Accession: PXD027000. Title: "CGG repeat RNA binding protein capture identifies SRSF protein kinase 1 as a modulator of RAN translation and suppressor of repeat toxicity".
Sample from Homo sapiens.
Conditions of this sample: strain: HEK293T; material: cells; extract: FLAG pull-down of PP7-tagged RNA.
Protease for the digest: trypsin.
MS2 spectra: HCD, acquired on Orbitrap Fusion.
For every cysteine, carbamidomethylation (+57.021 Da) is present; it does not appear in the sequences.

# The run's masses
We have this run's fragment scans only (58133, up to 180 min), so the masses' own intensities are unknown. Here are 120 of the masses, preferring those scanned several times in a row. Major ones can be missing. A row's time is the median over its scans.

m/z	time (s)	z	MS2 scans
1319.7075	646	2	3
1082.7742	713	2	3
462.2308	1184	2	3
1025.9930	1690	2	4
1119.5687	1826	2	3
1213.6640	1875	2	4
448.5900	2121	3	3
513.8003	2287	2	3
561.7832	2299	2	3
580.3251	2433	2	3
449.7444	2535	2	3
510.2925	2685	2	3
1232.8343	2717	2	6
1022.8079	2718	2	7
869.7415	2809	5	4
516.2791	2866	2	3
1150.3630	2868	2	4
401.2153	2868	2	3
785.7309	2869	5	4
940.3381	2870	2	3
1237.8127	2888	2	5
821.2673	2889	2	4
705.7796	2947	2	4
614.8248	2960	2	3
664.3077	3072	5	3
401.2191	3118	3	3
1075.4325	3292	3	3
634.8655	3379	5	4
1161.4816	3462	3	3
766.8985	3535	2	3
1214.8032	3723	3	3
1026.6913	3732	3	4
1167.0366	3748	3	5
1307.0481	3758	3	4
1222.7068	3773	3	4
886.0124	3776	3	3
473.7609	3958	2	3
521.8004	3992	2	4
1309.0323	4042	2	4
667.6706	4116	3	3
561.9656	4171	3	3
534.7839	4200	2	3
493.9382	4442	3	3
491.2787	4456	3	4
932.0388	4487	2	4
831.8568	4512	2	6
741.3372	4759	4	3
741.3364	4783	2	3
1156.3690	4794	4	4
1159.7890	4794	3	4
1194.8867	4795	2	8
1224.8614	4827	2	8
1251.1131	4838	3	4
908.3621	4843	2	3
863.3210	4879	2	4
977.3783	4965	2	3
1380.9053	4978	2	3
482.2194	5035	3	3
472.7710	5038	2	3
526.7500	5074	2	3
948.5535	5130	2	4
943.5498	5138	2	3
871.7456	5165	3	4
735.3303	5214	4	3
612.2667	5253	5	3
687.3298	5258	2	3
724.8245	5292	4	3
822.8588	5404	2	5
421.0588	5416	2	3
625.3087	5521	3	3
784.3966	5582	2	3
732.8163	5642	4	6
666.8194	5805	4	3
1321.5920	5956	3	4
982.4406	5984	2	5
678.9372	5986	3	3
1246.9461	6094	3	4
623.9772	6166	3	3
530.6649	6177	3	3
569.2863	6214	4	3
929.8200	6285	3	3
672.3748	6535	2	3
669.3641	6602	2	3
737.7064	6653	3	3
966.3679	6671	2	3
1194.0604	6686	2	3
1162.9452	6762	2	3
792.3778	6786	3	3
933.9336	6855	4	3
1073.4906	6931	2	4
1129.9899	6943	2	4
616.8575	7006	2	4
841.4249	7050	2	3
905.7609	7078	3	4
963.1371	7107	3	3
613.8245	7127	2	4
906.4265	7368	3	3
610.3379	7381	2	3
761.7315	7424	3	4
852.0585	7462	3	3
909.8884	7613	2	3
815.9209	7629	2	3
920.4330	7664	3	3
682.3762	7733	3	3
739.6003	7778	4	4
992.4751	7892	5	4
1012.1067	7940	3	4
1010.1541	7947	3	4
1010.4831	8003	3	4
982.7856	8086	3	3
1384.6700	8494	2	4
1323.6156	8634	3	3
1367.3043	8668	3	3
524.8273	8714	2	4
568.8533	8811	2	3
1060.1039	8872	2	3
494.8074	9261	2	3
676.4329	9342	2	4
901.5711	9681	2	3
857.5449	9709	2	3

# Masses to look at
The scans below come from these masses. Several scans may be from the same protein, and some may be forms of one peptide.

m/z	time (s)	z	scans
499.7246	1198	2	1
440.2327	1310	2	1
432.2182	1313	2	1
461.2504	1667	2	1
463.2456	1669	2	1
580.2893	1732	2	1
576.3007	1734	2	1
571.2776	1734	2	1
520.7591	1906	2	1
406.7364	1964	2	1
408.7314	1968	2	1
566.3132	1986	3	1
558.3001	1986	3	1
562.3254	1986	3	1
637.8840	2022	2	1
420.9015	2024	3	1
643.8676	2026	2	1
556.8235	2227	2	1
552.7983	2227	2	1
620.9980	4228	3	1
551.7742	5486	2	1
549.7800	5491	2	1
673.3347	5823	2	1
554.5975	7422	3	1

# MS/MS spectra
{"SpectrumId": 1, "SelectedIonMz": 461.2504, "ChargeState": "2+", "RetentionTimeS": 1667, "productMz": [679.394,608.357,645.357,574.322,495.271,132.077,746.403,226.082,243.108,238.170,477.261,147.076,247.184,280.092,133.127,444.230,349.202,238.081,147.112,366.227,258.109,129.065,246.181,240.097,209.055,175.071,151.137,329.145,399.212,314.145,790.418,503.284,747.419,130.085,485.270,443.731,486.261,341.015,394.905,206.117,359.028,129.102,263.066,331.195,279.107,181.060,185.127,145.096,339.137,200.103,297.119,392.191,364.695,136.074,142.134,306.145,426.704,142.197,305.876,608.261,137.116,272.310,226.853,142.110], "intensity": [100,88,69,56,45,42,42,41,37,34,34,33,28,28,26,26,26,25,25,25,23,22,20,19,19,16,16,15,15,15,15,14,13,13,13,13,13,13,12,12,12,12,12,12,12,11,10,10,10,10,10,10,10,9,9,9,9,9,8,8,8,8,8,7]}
Assigned peaks: y1 at 151.137 | y2 at 238.170 | y3 at 366.227 | y4 at 495.271 | y5 at 608.357 | y6 at 679.394 | b2 at 243.108 | b3 at 314.145 | y1-H2O at 133.127 | y3-NH3 at 349.202 | y4-H2O at 477.261 | y6-H2O 2+ at 331.195 | y7-NH3 at 790.418 | b2-NH3 at 226.082 | b3-NH3 at 297.119
Candidate: NQALEQSK[+4.0251]
Estimated confidence: 0.99

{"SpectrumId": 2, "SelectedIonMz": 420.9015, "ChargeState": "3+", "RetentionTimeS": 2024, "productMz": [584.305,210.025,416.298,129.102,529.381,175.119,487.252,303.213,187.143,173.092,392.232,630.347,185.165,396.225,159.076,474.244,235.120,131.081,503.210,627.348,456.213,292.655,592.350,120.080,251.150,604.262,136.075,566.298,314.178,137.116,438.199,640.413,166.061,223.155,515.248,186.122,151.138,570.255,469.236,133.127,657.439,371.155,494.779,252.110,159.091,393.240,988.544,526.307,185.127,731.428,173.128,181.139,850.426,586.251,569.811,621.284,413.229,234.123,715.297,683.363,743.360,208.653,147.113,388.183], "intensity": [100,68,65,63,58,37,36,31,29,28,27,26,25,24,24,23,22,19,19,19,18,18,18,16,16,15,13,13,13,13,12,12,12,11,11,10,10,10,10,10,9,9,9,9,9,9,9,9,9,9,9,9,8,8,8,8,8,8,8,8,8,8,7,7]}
Assigned peaks: y1 at 175.119 | y2 at 303.213 | y3 at 416.298 | y3 2+ at 208.653 | y4 at 529.381 | y5 at 657.439 | y8 at 988.544 | y8 2+ at 494.779 | b4 at 388.183 | b5 at 503.210 | b5 2+ at 252.110 | b6 at 604.262 | y5-NH3 at 640.413 | b4-NH3 at 371.155 | b6-H2O at 586.251 | b7-NH3 at 715.297
Candidate: SGKDDTQIIKR
Estimated confidence: 0.99

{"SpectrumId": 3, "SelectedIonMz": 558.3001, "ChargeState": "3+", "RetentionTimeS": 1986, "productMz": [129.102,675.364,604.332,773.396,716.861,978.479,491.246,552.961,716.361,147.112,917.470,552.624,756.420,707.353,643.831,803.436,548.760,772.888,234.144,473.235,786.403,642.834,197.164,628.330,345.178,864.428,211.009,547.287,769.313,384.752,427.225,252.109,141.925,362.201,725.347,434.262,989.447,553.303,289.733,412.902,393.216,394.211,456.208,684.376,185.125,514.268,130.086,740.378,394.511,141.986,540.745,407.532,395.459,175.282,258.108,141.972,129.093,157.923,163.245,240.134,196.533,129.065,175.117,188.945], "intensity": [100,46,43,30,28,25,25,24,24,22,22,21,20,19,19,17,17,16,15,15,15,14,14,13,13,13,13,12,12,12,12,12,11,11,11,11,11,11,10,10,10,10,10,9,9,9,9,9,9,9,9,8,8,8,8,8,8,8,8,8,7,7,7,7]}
Assigned peaks: y1 at 147.112 | y2 at 234.144 | y3 at 362.201 | y4 at 491.246 | y5 at 604.332 | y6 at 675.364 | y7 at 803.436 | y8 at 917.470 | y12 2+ at 716.361 | y13 2+ at 772.888 | b5 at 628.330 | b6 at 756.420 | y1-H2O at 129.102 | y1-NH3 at 130.086 | y3-NH3 at 345.178 | y4-H2O at 473.235 | y7-NH3 at 786.403 | y7-H2O 2+ at 393.216 | y11-H2O 2+ at 642.834 | y12-H2O 2+ at 707.353 | b7-NH3 2+ at 427.225 | parent-NH3 3+ at 552.624 | int. EQ at 258.108 | parent-NH3 3+ 13C at 552.961 | y12 2+ 13C at 716.861
Candidate: KIEQEKNQALEQSK
Estimated confidence: 0.99

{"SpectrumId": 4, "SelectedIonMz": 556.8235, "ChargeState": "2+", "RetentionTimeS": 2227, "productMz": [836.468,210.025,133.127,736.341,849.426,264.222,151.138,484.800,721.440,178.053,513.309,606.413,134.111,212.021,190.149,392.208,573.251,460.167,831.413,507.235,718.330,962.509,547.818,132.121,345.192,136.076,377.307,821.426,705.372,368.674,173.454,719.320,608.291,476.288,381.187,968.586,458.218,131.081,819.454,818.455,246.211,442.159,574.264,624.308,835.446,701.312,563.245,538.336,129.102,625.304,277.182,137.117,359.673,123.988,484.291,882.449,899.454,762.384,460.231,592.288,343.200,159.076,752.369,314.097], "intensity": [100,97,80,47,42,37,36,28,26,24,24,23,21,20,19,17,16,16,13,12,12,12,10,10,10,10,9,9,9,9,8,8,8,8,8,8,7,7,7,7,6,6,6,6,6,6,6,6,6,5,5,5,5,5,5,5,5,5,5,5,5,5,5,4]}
Assigned peaks: y1 at 151.138 | y2 at 264.222 | y3 at 377.307 | y5 at 606.413 | y6 at 721.440 | y7 at 836.468 | y8 at 968.586 | y8 2+ at 484.800 | y9 2+ at 513.309 | b3 at 277.182 | b4 at 392.208 | b5 at 507.235 | b7 at 736.341 | b7 2+ at 368.674 | b8 at 849.426 | b9 at 962.509 | y1-H2O at 133.127 | y1-NH3 at 134.111 | y2-H2O at 246.211 | y7-H2O at 818.455 | y8-NH3 2+ at 476.288 | b7-H2O at 718.330 | b7-NH3 at 719.320 | b7-H2O 2+ at 359.673 | b8-H2O at 831.413 | a8 at 821.426 | parent-H2O 2+ at 547.818 | int. GK[+4.0251] at 190.149 | int. TQI at 343.200 | int. DDTQ at 460.167 | y7-H2O 13C at 819.454
Candidate: SGK[+4.0251]DDTQIIK[+4.0251]
Estimated confidence: 0.99

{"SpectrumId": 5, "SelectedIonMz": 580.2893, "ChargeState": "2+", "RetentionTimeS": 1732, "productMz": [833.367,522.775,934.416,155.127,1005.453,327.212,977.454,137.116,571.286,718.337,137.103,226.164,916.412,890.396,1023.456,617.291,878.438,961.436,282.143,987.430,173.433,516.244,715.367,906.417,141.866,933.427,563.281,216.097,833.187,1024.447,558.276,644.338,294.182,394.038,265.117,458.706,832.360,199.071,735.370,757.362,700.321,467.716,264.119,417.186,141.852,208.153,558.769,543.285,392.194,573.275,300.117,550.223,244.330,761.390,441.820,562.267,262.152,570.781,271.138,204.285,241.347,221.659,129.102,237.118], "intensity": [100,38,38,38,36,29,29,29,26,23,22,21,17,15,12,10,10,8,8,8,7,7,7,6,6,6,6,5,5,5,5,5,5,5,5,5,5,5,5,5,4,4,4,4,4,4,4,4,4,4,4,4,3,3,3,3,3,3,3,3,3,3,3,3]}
Assigned peaks: y1 at 155.127 | y2 at 226.164 | y3 at 327.212 | y5 at 543.285 | y6 at 644.338 | y7 at 715.367 | y8 at 878.438 | y9 2+ at 522.775 | b2 at 282.143 | b4 at 516.244 | b5 at 617.291 | b6 at 718.337 | b7 at 833.367 | b7 2+ at 417.186 | b8 at 934.416 | b8 2+ at 467.716 | b9 at 1005.453 | y1-H2O at 137.116 | y2-H2O at 208.153 | b2-NH3 at 265.117 | b6-H2O at 700.321 | b8-H2O at 916.412 | b8-H2O 2+ at 458.706 | b9-H2O at 987.430 | a8 at 906.417 | a9 at 977.454 | parent-H2O 2+ at 571.286
Candidate: DR[+10.0083]YATTDTAK[+8.0142]
Estimated confidence: 0.99

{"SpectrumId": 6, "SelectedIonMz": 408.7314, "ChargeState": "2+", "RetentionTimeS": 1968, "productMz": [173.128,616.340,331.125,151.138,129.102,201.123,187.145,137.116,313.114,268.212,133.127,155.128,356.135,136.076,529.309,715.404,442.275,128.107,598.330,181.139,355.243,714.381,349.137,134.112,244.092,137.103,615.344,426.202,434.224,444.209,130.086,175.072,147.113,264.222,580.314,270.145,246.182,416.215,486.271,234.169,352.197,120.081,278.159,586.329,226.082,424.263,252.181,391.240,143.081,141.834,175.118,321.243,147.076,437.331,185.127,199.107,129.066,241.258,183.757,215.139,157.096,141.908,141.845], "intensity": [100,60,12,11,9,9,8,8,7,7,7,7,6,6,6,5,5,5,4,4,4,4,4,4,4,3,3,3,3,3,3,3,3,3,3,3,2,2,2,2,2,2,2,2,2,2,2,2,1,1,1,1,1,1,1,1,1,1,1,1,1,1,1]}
Assigned peaks: y1 at 155.128 | y2 at 268.212 | y3 at 355.243 | y4 at 442.275 | y5 at 529.309 | y6 at 616.340 | y7 at 715.404 | b2 at 201.123 | y1-H2O at 137.116 | y4-H2O at 424.263 | y6-H2O at 598.330 | b3-H2O at 270.145 | b5-H2O at 444.209 | a2 at 173.128 | int. SS-CO at 147.076 | int. SS at 175.072 | int. SSSS at 349.137
Candidate: TVSSSSLK[+8.0142]
Estimated confidence: 0.99

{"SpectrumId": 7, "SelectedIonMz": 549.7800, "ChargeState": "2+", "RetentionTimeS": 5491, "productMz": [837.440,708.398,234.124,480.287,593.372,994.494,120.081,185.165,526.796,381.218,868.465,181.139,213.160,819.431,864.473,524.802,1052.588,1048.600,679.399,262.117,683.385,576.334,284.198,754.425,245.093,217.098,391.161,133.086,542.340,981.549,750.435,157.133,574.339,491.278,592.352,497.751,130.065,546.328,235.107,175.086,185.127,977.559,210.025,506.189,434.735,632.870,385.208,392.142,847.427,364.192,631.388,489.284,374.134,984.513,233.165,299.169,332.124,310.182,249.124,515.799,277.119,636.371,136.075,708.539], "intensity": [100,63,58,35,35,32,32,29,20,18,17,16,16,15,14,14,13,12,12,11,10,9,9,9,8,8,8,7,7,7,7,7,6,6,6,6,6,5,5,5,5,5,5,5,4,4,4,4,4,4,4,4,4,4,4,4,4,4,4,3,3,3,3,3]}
Assigned peaks: y1 at 181.139 | y2 at 310.182 | y3 at 381.218 | y4 at 480.287 | y5 at 593.372 | y6 at 708.398 | y7 at 837.440 | y8 at 984.513 | b2 at 262.117 | b3 at 391.161 | b4 at 506.189 | y3-NH3 at 364.192 | y7-H2O at 819.431 | b2-NH3 at 245.093 | b3-NH3 at 374.134 | a2 at 234.124 | int. IV-CO at 185.165 | int. IV at 213.160 | int. FE-CO at 249.124 | int. FE at 277.119 | int. IVA at 284.198 | int. FED at 392.142 | imm. F at 120.081
Candidate: NFEDIVAER[+6.0201]
Estimated confidence: 0.99

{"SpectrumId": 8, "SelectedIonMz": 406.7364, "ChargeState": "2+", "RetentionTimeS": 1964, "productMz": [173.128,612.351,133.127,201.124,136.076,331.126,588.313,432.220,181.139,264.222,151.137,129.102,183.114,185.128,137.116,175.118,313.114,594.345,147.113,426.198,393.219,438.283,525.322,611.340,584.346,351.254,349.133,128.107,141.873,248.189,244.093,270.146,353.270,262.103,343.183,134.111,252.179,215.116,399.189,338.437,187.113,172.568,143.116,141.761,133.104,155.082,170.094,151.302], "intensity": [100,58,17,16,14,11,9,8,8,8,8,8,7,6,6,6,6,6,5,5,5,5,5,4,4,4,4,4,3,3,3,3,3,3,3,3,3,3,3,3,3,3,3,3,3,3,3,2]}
Against scan 6, this peptide measures about 3.99 Da lighter. Recurring here: scan 6's b2. Shifted by that mass: that scan's y1 to 151.137, y2 to 264.222, y3 to 351.254, y4 to 438.283, y5 to 525.322.
Assigned peaks: y1 at 151.137 | y2 at 264.222 | y3 at 351.254 | y4 at 438.283 | y5 at 525.322 | y6 at 612.351 | b2 at 201.124 | y1-H2O at 133.127 | y1-NH3 at 134.111 | y6-H2O at 594.345 | b2-H2O at 183.114 | b3-H2O at 270.146 | a2 at 173.128 | int. SSS-H2O at 244.093 | int. SSS at 262.103 | int. SSSS at 349.133
Candidate: TVSSSSLK[+4.0251]
Estimated confidence: 0.99

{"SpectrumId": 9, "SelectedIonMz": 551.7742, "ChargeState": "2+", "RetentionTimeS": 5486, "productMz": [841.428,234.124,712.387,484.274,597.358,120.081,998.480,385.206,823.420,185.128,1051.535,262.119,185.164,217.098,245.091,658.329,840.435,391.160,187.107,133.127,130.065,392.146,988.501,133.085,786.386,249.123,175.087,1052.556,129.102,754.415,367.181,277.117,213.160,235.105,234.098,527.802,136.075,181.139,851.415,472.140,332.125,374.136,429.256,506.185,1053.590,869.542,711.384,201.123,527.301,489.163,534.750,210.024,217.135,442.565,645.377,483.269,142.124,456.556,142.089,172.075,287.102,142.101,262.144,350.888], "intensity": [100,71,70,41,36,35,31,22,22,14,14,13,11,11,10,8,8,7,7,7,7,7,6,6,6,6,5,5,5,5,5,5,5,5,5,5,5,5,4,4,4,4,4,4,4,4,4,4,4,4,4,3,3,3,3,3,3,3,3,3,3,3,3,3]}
Against scan 7, the neutral mass is about 3.99 Da heavier. The peaks in common include that scan's b2, b3 and b4. Shifted by that mass: scan 7's y1 to 185.128, y3 to 385.206, y4 to 484.274, y5 to 597.358, y6 to 712.387.
Assigned peaks: y1 at 185.128 | y3 at 385.206 | y4 at 484.274 | y5 at 597.358 | y6 at 712.387 | y7 at 841.428 | y8 at 988.501 | b2 at 262.119 | b3 at 391.160 | b4 at 506.185 | y7-H2O at 823.420 | b2-NH3 at 245.091 | b3-NH3 at 374.136 | b4-NH3 at 489.163 | a2 at 234.124 | int. IV-CO at 185.164 | int. IV at 213.160 | int. FE-CO at 249.123 | int. FE at 277.117 | int. FED at 392.146 | imm. F at 120.081
Candidate: NFEDIVAER[+10.0083]
Estimated confidence: 0.99

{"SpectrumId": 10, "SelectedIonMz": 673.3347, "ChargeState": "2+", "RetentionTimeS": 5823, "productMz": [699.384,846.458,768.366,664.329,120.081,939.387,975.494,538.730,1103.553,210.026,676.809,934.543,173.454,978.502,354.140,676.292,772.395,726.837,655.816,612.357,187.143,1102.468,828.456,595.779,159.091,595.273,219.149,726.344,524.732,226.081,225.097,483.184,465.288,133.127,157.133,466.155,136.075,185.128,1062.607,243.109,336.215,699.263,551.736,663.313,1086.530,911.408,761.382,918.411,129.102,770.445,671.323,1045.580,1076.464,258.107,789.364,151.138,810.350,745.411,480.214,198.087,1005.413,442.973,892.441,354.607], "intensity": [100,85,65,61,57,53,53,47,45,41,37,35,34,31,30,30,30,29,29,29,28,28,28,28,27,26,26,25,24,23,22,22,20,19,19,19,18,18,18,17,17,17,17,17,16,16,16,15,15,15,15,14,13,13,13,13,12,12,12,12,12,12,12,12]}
Assigned peaks: y4 at 465.288 | y5 at 612.357 | y6 at 699.384 | y7 at 846.458 | y8 at 975.494 | y9 at 1103.553 | b2 at 243.109 | y7-H2O at 828.456 | y9-NH3 at 1086.530 | b2-H2O at 225.097 | b2-NH3 at 226.081 | b3-NH3 at 354.140 | b4-NH3 at 483.184 | parent-H2O 2+ at 664.329 | imm. F at 120.081
Candidate: QNQEFSFGNLR[+6.0201]
Estimated confidence: 0.99

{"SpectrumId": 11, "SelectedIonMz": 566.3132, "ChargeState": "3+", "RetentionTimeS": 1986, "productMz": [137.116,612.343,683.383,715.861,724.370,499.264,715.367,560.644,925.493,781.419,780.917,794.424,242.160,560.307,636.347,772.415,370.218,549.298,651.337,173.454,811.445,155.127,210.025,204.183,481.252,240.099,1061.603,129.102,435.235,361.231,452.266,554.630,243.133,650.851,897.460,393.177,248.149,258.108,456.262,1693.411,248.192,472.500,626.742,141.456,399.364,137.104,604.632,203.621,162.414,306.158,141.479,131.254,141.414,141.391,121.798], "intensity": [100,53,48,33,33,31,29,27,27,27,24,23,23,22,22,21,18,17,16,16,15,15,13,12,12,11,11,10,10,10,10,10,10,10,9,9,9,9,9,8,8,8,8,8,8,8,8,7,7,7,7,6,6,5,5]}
Assigned peaks: y1 at 155.127 | y2 at 242.160 | y3 at 370.218 | y4 at 499.264 | y5 at 612.343 | y6 at 683.383 | y7 at 811.445 | y8 at 925.493 | y9 at 1061.603 | y12 2+ at 724.370 | y13 2+ at 780.917 | b5 at 636.347 | y1-H2O at 137.116 | y4-H2O at 481.252 | y7-NH3 at 794.424 | y11-H2O 2+ at 650.851 | y11-NH3 2+ at 651.337 | y12-H2O 2+ at 715.367 | y12-NH3 2+ at 715.861 | y13-NH3 2+ at 772.415 | b3-H2O at 361.231 | b7-NH3 2+ at 435.235 | parent-H2O 3+ at 560.307 | parent-NH3 3+ at 560.644 | int. EQ-H2O at 240.099 | int. IE at 243.133 | int. EQ at 258.108 | y13 2+ 13C at 781.419
Candidate: K[+8.0142]IEQEK[+8.0142]NQALEQSK[+8.0142]
Estimated confidence: 0.99

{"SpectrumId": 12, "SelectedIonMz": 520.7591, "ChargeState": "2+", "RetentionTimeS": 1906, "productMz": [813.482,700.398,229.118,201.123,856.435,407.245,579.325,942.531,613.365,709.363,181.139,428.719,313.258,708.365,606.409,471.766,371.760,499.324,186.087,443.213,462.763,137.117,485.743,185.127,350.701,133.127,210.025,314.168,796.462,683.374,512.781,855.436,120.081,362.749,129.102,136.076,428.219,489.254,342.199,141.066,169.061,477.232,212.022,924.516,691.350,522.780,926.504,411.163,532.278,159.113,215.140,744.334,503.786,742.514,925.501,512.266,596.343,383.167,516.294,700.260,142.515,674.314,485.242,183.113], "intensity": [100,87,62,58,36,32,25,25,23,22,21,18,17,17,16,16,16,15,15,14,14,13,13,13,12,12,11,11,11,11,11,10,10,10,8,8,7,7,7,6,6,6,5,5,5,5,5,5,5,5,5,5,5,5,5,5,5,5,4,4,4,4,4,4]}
Assigned peaks: y1 at 185.127 | y2 at 314.168 | y3 at 443.213 | y4 at 579.325 | y5 at 708.365 | y6 at 855.436 | y6 2+ at 428.219 | y7 2+ at 485.242 | b2 at 186.087 | y5-NH3 at 691.350 | b2-NH3 at 169.061 | imm. F at 120.081
Candidate: ANFEK[+8.0142]EER[+10.0083]
Estimated confidence: 0.90

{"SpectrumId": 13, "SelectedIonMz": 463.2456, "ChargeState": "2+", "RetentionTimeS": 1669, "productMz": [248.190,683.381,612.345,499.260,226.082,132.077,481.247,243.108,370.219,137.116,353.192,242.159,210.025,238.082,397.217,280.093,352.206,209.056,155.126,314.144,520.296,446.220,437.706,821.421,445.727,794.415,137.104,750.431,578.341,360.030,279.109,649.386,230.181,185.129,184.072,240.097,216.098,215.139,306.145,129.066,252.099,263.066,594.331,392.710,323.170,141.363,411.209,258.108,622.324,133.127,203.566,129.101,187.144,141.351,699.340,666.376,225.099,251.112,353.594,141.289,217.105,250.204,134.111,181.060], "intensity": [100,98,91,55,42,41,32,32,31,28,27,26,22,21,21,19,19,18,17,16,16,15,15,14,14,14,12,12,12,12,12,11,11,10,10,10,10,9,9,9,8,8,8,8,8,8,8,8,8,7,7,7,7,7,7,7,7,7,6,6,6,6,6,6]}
Relative to scan 11, this peptide measures about 771.44 Da lighter. Recurring here: that scan's y1, y2, y3, y4, y5 and y6.
Assigned peaks: y1 at 155.126 | y2 at 242.159 | y3 at 370.219 | y4 at 499.260 | y5 at 612.345 | y6 at 683.381 | b2 at 243.108 | b3 at 314.144 | y1-H2O at 137.116 | y3-H2O at 352.206 | y3-NH3 at 353.192 | y4-H2O at 481.247 | y5-H2O at 594.331 | y7-NH3 at 794.415 | y7-H2O 2+ at 397.217 | b2-H2O at 225.099 | b2-NH3 at 226.082 | int. AL at 185.129 | int. QS at 216.098 | int. EQ-H2O at 240.097 | int. EQ at 258.108
Candidate: NQALEQSK[+8.0142]
Estimated confidence: 0.99

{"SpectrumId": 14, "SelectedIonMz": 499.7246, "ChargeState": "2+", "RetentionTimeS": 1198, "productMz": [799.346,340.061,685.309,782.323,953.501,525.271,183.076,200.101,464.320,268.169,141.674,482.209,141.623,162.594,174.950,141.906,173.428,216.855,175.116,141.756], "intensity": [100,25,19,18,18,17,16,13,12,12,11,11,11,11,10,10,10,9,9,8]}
Assigned peaks: y2 at 268.169 | y4 at 525.271 | y5 at 685.309 | y6 at 799.346 | b2 at 200.101 | y6-NH3 at 782.323 | b2-NH3 at 183.076
Candidate: AQNCQESR[+6.0201]
Estimated confidence: 0.99

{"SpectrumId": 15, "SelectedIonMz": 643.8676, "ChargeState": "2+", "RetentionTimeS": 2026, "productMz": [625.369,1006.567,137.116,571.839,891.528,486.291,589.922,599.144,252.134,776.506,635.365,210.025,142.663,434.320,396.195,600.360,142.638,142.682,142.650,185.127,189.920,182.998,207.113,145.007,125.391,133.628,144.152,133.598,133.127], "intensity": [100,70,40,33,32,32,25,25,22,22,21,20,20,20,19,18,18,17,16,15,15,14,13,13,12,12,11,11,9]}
Assigned peaks: y1 at 185.127 | y3 at 434.320 | y6 at 776.506 | y7 at 891.528 | y8 at 1006.567 | y9 2+ at 571.839 | y10 2+ at 600.360 | b4 at 396.195
Candidate: SGK[+8.0142]DDTQIIK[+8.0142]R[+10.0083]
Estimated confidence: 0.99

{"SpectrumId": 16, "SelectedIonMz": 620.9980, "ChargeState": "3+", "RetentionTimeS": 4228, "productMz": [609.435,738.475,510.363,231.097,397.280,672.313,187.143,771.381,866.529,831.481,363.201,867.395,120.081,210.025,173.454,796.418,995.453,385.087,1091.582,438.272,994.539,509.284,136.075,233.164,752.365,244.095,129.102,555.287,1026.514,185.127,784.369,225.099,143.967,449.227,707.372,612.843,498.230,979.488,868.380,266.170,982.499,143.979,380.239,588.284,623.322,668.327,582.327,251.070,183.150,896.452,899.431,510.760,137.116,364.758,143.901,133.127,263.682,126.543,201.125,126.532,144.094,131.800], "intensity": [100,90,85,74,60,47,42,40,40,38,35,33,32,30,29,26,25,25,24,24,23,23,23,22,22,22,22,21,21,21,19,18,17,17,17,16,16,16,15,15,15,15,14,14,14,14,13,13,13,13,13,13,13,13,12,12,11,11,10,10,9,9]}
Assigned peaks: y1 at 185.127 | y3 at 397.280 | y4 at 510.363 | y5 at 609.435 | y6 at 738.475 | y7 at 866.529 | b4 at 380.239 | b5 at 509.284 | b6 at 623.322 | b7 at 752.365 | b8 at 867.395 | b9 at 995.453 | b9 2+ at 498.230
Candidate: K[+8.0142]SGVENEDQQEVILVR[+10.0083]
Estimated confidence: 0.99

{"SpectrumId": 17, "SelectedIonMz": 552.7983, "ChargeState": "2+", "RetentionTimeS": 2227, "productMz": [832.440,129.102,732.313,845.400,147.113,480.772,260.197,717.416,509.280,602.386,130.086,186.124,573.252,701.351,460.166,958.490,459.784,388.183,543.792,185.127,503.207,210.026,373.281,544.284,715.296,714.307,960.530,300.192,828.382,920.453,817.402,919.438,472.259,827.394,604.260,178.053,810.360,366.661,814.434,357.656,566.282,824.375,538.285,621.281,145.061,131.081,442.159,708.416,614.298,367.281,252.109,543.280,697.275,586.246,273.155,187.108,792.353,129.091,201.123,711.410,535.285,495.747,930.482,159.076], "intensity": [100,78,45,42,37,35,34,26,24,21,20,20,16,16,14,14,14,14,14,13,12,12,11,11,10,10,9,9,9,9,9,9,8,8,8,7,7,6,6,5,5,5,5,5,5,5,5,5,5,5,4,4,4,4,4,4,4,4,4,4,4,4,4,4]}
Compared with scan 4, this peptide measures about 8.05 Da lighter. Shifted by that mass, divided by the ion's charge: scan 4's y8 to 960.530, y8 2+ to 480.772, y9 2+ to 509.280.
Assigned peaks: y1 at 147.113 | y2 at 260.197 | y3 at 373.281 | y5 at 602.386 | y6 at 717.416 | y7 at 832.440 | y8 at 960.530 | y8 2+ at 480.772 | y9 2+ at 509.280 | b2 at 145.061 | b3 at 273.155 | b4 at 388.183 | b5 at 503.207 | b5 2+ at 252.109 | b6 at 604.260 | b7 at 732.313 | b7 2+ at 366.661 | b8 at 845.400 | b9 at 958.490 | y1-H2O at 129.102 | y1-NH3 at 130.086 | y7-H2O at 814.434 | y8-NH3 2+ at 472.259 | b6-H2O at 586.246 | b7-H2O at 714.307 | b7-NH3 at 715.296 | b7-H2O 2+ at 357.656 | b8-H2O at 827.394 | b8-NH3 at 828.382 | a8 at 817.402 | a9 at 930.482 | parent-H2O 2+ at 543.792 | parent-NH3 2+ at 544.284 | int. GK at 186.124 | int. DDTQ at 460.166
Candidate: SGKDDTQIIK
Estimated confidence: 0.99

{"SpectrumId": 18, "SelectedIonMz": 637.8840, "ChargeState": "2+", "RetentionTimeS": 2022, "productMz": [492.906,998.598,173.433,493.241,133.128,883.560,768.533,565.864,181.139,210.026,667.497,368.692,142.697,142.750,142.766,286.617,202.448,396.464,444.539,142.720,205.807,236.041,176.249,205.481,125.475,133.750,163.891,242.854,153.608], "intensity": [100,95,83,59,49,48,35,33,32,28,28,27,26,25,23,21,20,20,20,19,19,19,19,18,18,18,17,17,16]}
Relative to scan 4, this peptide measures about 162.12 Da heavier. Moved by the same mass, divided by the ion's charge: scan 4's y5 to 768.533 (y6 here), y6 to 883.560 (y7 here), y7 to 998.598 (y8 here), y8 2+ to 565.864 (y9 2+ here).
Assigned peaks: y1 at 181.139 | y5 at 667.497 | y6 at 768.533 | y7 at 883.560 | y8 at 998.598 | y9 2+ at 565.864
Candidate: SGK[+4.0251]DDTQIIK[+4.0251]R[+6.0201]
Estimated confidence: 0.99

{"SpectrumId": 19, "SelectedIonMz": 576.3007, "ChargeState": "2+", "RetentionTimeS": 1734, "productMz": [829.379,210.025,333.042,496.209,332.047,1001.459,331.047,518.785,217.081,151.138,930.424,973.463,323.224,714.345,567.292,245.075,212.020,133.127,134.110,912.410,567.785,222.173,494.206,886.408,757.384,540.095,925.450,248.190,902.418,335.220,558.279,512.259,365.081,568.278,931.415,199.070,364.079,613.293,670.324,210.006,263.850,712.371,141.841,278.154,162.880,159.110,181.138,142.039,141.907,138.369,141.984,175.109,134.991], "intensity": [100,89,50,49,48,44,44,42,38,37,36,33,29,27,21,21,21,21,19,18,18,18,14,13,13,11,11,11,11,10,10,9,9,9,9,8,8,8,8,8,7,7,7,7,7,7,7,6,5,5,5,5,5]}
Assigned peaks: y1 at 151.138 | y2 at 222.173 | y3 at 323.224 | y9 2+ at 518.785 | b2 at 278.154 | b4 at 512.259 | b5 at 613.293 | b6 at 714.345 | b7 at 829.379 | b8 at 930.424 | b9 at 1001.459 | y1-H2O at 133.127 | y1-NH3 at 134.110 | b8-H2O at 912.410 | a9 at 973.463 | parent-H2O 2+ at 567.292 | parent-NH3 2+ at 567.785 | int. TD-H2O at 199.070 | int. TD at 217.081
Candidate: DR[+6.0201]YATTDTAK[+4.0251]
Estimated confidence: 0.99

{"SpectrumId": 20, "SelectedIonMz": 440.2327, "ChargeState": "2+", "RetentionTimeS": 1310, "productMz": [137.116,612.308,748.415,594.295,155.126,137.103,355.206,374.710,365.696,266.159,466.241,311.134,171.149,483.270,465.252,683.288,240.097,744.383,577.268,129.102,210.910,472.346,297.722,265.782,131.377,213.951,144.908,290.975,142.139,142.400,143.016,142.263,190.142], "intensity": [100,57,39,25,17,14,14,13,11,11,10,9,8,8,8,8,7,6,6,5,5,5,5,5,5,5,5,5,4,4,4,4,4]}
Assigned peaks: y1 at 155.126 | y3 at 355.206 | y4 at 483.270 | y5 at 612.308 | y6 at 748.415 | y6 2+ at 374.710 | y1-H2O at 137.116 | y2-H2O at 266.159 | y4-H2O at 465.252 | y4-NH3 at 466.241 | y5-H2O at 594.295
Candidate: MK[+8.0142]EQAEK[+8.0142]
Estimated confidence: 0.99

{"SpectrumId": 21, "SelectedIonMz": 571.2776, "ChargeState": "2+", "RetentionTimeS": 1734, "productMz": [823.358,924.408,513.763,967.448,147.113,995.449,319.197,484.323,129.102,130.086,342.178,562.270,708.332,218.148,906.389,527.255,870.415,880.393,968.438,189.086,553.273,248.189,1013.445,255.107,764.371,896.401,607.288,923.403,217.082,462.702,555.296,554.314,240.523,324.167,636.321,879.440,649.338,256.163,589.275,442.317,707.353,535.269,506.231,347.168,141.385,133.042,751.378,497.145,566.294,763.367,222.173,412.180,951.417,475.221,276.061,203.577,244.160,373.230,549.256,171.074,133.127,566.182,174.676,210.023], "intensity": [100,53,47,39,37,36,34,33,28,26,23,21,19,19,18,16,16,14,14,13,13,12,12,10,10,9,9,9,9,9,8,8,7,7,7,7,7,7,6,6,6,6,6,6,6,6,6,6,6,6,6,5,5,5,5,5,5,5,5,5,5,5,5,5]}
Assigned peaks: y1 at 147.113 | y2 at 218.148 | y3 at 319.197 | y5 at 535.269 | y6 at 636.321 | y7 at 707.353 | y8 at 870.415 | y9 2+ at 513.763 | b4 at 506.231 | b5 at 607.288 | b6 at 708.332 | b7 at 823.358 | b7 2+ at 412.180 | b8 at 924.408 | b8 2+ at 462.702 | b9 at 995.449 | y1-H2O at 129.102 | y1-NH3 at 130.086 | b2-NH3 at 255.107 | b5-H2O at 589.275 | b8-H2O at 906.389 | a9 at 967.448 | parent-H2O 2+ at 562.270 | int. TD-CO at 189.086 | int. TD at 217.082
Candidate: DRYATTDTAK
Estimated confidence: 0.99

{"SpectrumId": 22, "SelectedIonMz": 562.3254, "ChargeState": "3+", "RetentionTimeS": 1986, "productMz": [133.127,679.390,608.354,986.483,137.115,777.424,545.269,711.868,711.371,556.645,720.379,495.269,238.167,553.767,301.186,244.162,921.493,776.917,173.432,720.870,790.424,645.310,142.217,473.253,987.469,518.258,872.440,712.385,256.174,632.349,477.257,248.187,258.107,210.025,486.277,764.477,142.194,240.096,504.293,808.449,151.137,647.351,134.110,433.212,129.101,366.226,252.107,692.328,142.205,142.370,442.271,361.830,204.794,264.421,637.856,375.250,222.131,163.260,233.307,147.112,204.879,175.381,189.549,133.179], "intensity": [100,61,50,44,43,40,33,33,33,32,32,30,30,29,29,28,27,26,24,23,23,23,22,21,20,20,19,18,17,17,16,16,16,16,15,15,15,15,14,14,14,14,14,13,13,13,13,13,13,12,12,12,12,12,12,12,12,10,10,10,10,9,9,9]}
Against scan 1, the neutral mass is about 763.47 Da heavier. Recurring here: scan 1's y1, y2, y3, y4, y5 and y6.
Assigned peaks: y1 at 151.137 | y2 at 238.167 | y3 at 366.226 | y4 at 495.269 | y5 at 608.354 | y6 at 679.390 | y8 at 921.493 | y12 2+ at 720.379 | y13 2+ at 776.917 | b3 at 375.250 | b5 at 632.349 | b6 at 764.477 | y1-H2O at 133.127 | y1-NH3 at 134.110 | y4-H2O at 477.257 | y7-NH3 at 790.424 | y11-NH3 2+ at 647.351 | y12-H2O 2+ at 711.371 | y12-NH3 2+ at 711.868 | b4-NH3 at 486.277 | parent-NH3 3+ at 556.645 | y13 2+ 13C at 777.424
Candidate: K[+4.0251]IEQEK[+4.0251]NQALEQSK[+4.0251]
Estimated confidence: 0.99

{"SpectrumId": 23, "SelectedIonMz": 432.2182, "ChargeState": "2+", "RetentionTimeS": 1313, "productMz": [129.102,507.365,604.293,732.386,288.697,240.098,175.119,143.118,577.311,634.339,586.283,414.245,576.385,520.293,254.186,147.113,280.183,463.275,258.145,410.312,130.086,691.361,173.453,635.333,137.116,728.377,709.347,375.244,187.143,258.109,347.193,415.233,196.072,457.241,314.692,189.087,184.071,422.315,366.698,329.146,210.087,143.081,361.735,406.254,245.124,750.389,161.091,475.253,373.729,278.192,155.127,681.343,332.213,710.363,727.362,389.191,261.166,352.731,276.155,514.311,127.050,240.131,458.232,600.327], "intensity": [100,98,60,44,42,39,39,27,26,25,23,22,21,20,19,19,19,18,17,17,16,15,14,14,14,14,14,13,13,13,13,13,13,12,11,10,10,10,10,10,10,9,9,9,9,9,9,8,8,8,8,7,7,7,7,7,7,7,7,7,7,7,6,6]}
Assigned peaks: y1 at 147.113 | y2 at 276.155 | y3 at 347.193 | y4 at 475.253 | y5 at 604.293 | y6 at 732.386 | y6 2+ at 366.698 | y1-H2O at 129.102 | y1-NH3 at 130.086 | y2-H2O at 258.145 | y4-H2O at 457.241 | y5-H2O at 586.283 | int. EQA at 329.146
Candidate: MKEQAEK
Estimated confidence: 0.99

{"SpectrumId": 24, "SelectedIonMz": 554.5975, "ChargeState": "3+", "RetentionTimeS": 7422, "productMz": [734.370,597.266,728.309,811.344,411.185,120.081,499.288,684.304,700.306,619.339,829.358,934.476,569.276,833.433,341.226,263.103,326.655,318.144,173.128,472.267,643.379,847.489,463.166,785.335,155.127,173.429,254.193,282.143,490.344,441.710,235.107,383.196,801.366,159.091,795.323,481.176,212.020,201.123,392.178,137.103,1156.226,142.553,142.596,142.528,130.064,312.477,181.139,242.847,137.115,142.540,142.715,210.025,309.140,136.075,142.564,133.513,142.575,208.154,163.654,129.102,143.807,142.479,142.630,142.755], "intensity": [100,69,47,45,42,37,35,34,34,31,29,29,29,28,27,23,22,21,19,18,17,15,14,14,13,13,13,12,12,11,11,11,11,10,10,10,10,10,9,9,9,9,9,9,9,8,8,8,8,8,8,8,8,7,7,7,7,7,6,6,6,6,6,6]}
Assigned peaks: y1 at 155.127 | y2 at 254.193 | y3 at 341.226 | y4 at 472.267 | y5 at 619.339 | y6 at 734.370 | y7 at 833.433 | y8 at 934.476 | b2 at 282.143 | b3 at 411.185 | b4 at 597.266 | b5 at 728.309 | b6 at 829.358 | y1-H2O at 137.115 | b6-H2O at 811.344 | a3 at 383.196 | a5 at 700.306 | int. TV-CO at 173.128 | int. TV at 201.123 | int. DF-CO at 235.107 | int. DF at 263.103 | int. DFMS at 481.176 | imm. F at 120.081 | imm. W at 159.091
Candidate: R[+10.0083]DEWMTVDFMSVK[+8.0142]
Estimated confidence: 0.99

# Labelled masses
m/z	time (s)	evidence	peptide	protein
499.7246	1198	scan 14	AQNCQESR[+6.0201]	CWF19L2
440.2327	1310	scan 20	MK[+8.0142]EQAEK[+8.0142]	CWF19L2
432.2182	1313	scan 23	MKEQAEK	CWF19L2
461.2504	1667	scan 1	NQALEQSK[+4.0251]	CWF19L2
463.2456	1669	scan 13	NQALEQSK[+8.0142]	CWF19L2
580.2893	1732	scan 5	DR[+10.0083]YATTDTAK[+8.0142]	CWF19L2
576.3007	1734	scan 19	DR[+6.0201]YATTDTAK[+4.0251]	CWF19L2
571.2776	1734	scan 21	DRYATTDTAK	CWF19L2
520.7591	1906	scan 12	ANFEK[+8.0142]EER[+10.0083]	CWF19L2
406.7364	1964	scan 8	TVSSSSLK[+4.0251]	CWF19L2
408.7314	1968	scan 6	TVSSSSLK[+8.0142]	CWF19L2
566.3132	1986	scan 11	K[+8.0142]IEQEK[+8.0142]NQALEQSK[+8.0142]	CWF19L2
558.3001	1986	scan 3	KIEQEKNQALEQSK	CWF19L2
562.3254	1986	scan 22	K[+4.0251]IEQEK[+4.0251]NQALEQSK[+4.0251]	CWF19L2
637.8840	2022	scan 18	SGK[+4.0251]DDTQIIK[+4.0251]R[+6.0201]	CWF19L2
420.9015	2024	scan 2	SGKDDTQIIKR	CWF19L2
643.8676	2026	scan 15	SGK[+8.0142]DDTQIIK[+8.0142]R[+10.0083]	CWF19L2
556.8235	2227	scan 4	SGK[+4.0251]DDTQIIK[+4.0251]	CWF19L2
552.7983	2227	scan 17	SGKDDTQIIK	CWF19L2
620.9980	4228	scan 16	K[+8.0142]SGVENEDQQEVILVR[+10.0083]	CWF19L2
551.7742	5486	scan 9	NFEDIVAER[+10.0083]	CWF19L2
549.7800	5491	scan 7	NFEDIVAER[+6.0201]	CWF19L2
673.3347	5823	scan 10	QNQEFSFGNLR[+6.0201]	CWF19L2
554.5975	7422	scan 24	R[+10.0083]DEWMTVDFMSVK[+8.0142]	CWF19L2

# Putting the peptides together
- Scans 1, 2, 3, 4, 5, 6, 7, 8, 9, 10, 11, 12, 13, 14, 15, 16, 17, 18, 19, 20, 21, 22, 23 and 24: 13 peptides of CWF19-like protein 2 (CWF19L2, Q2TBE0). These scans cover residues 38-45, 141-171, 179-192, 240-246, 250-258, 296-303, 316-325, 355-365 and 535-550 of its 894 residues.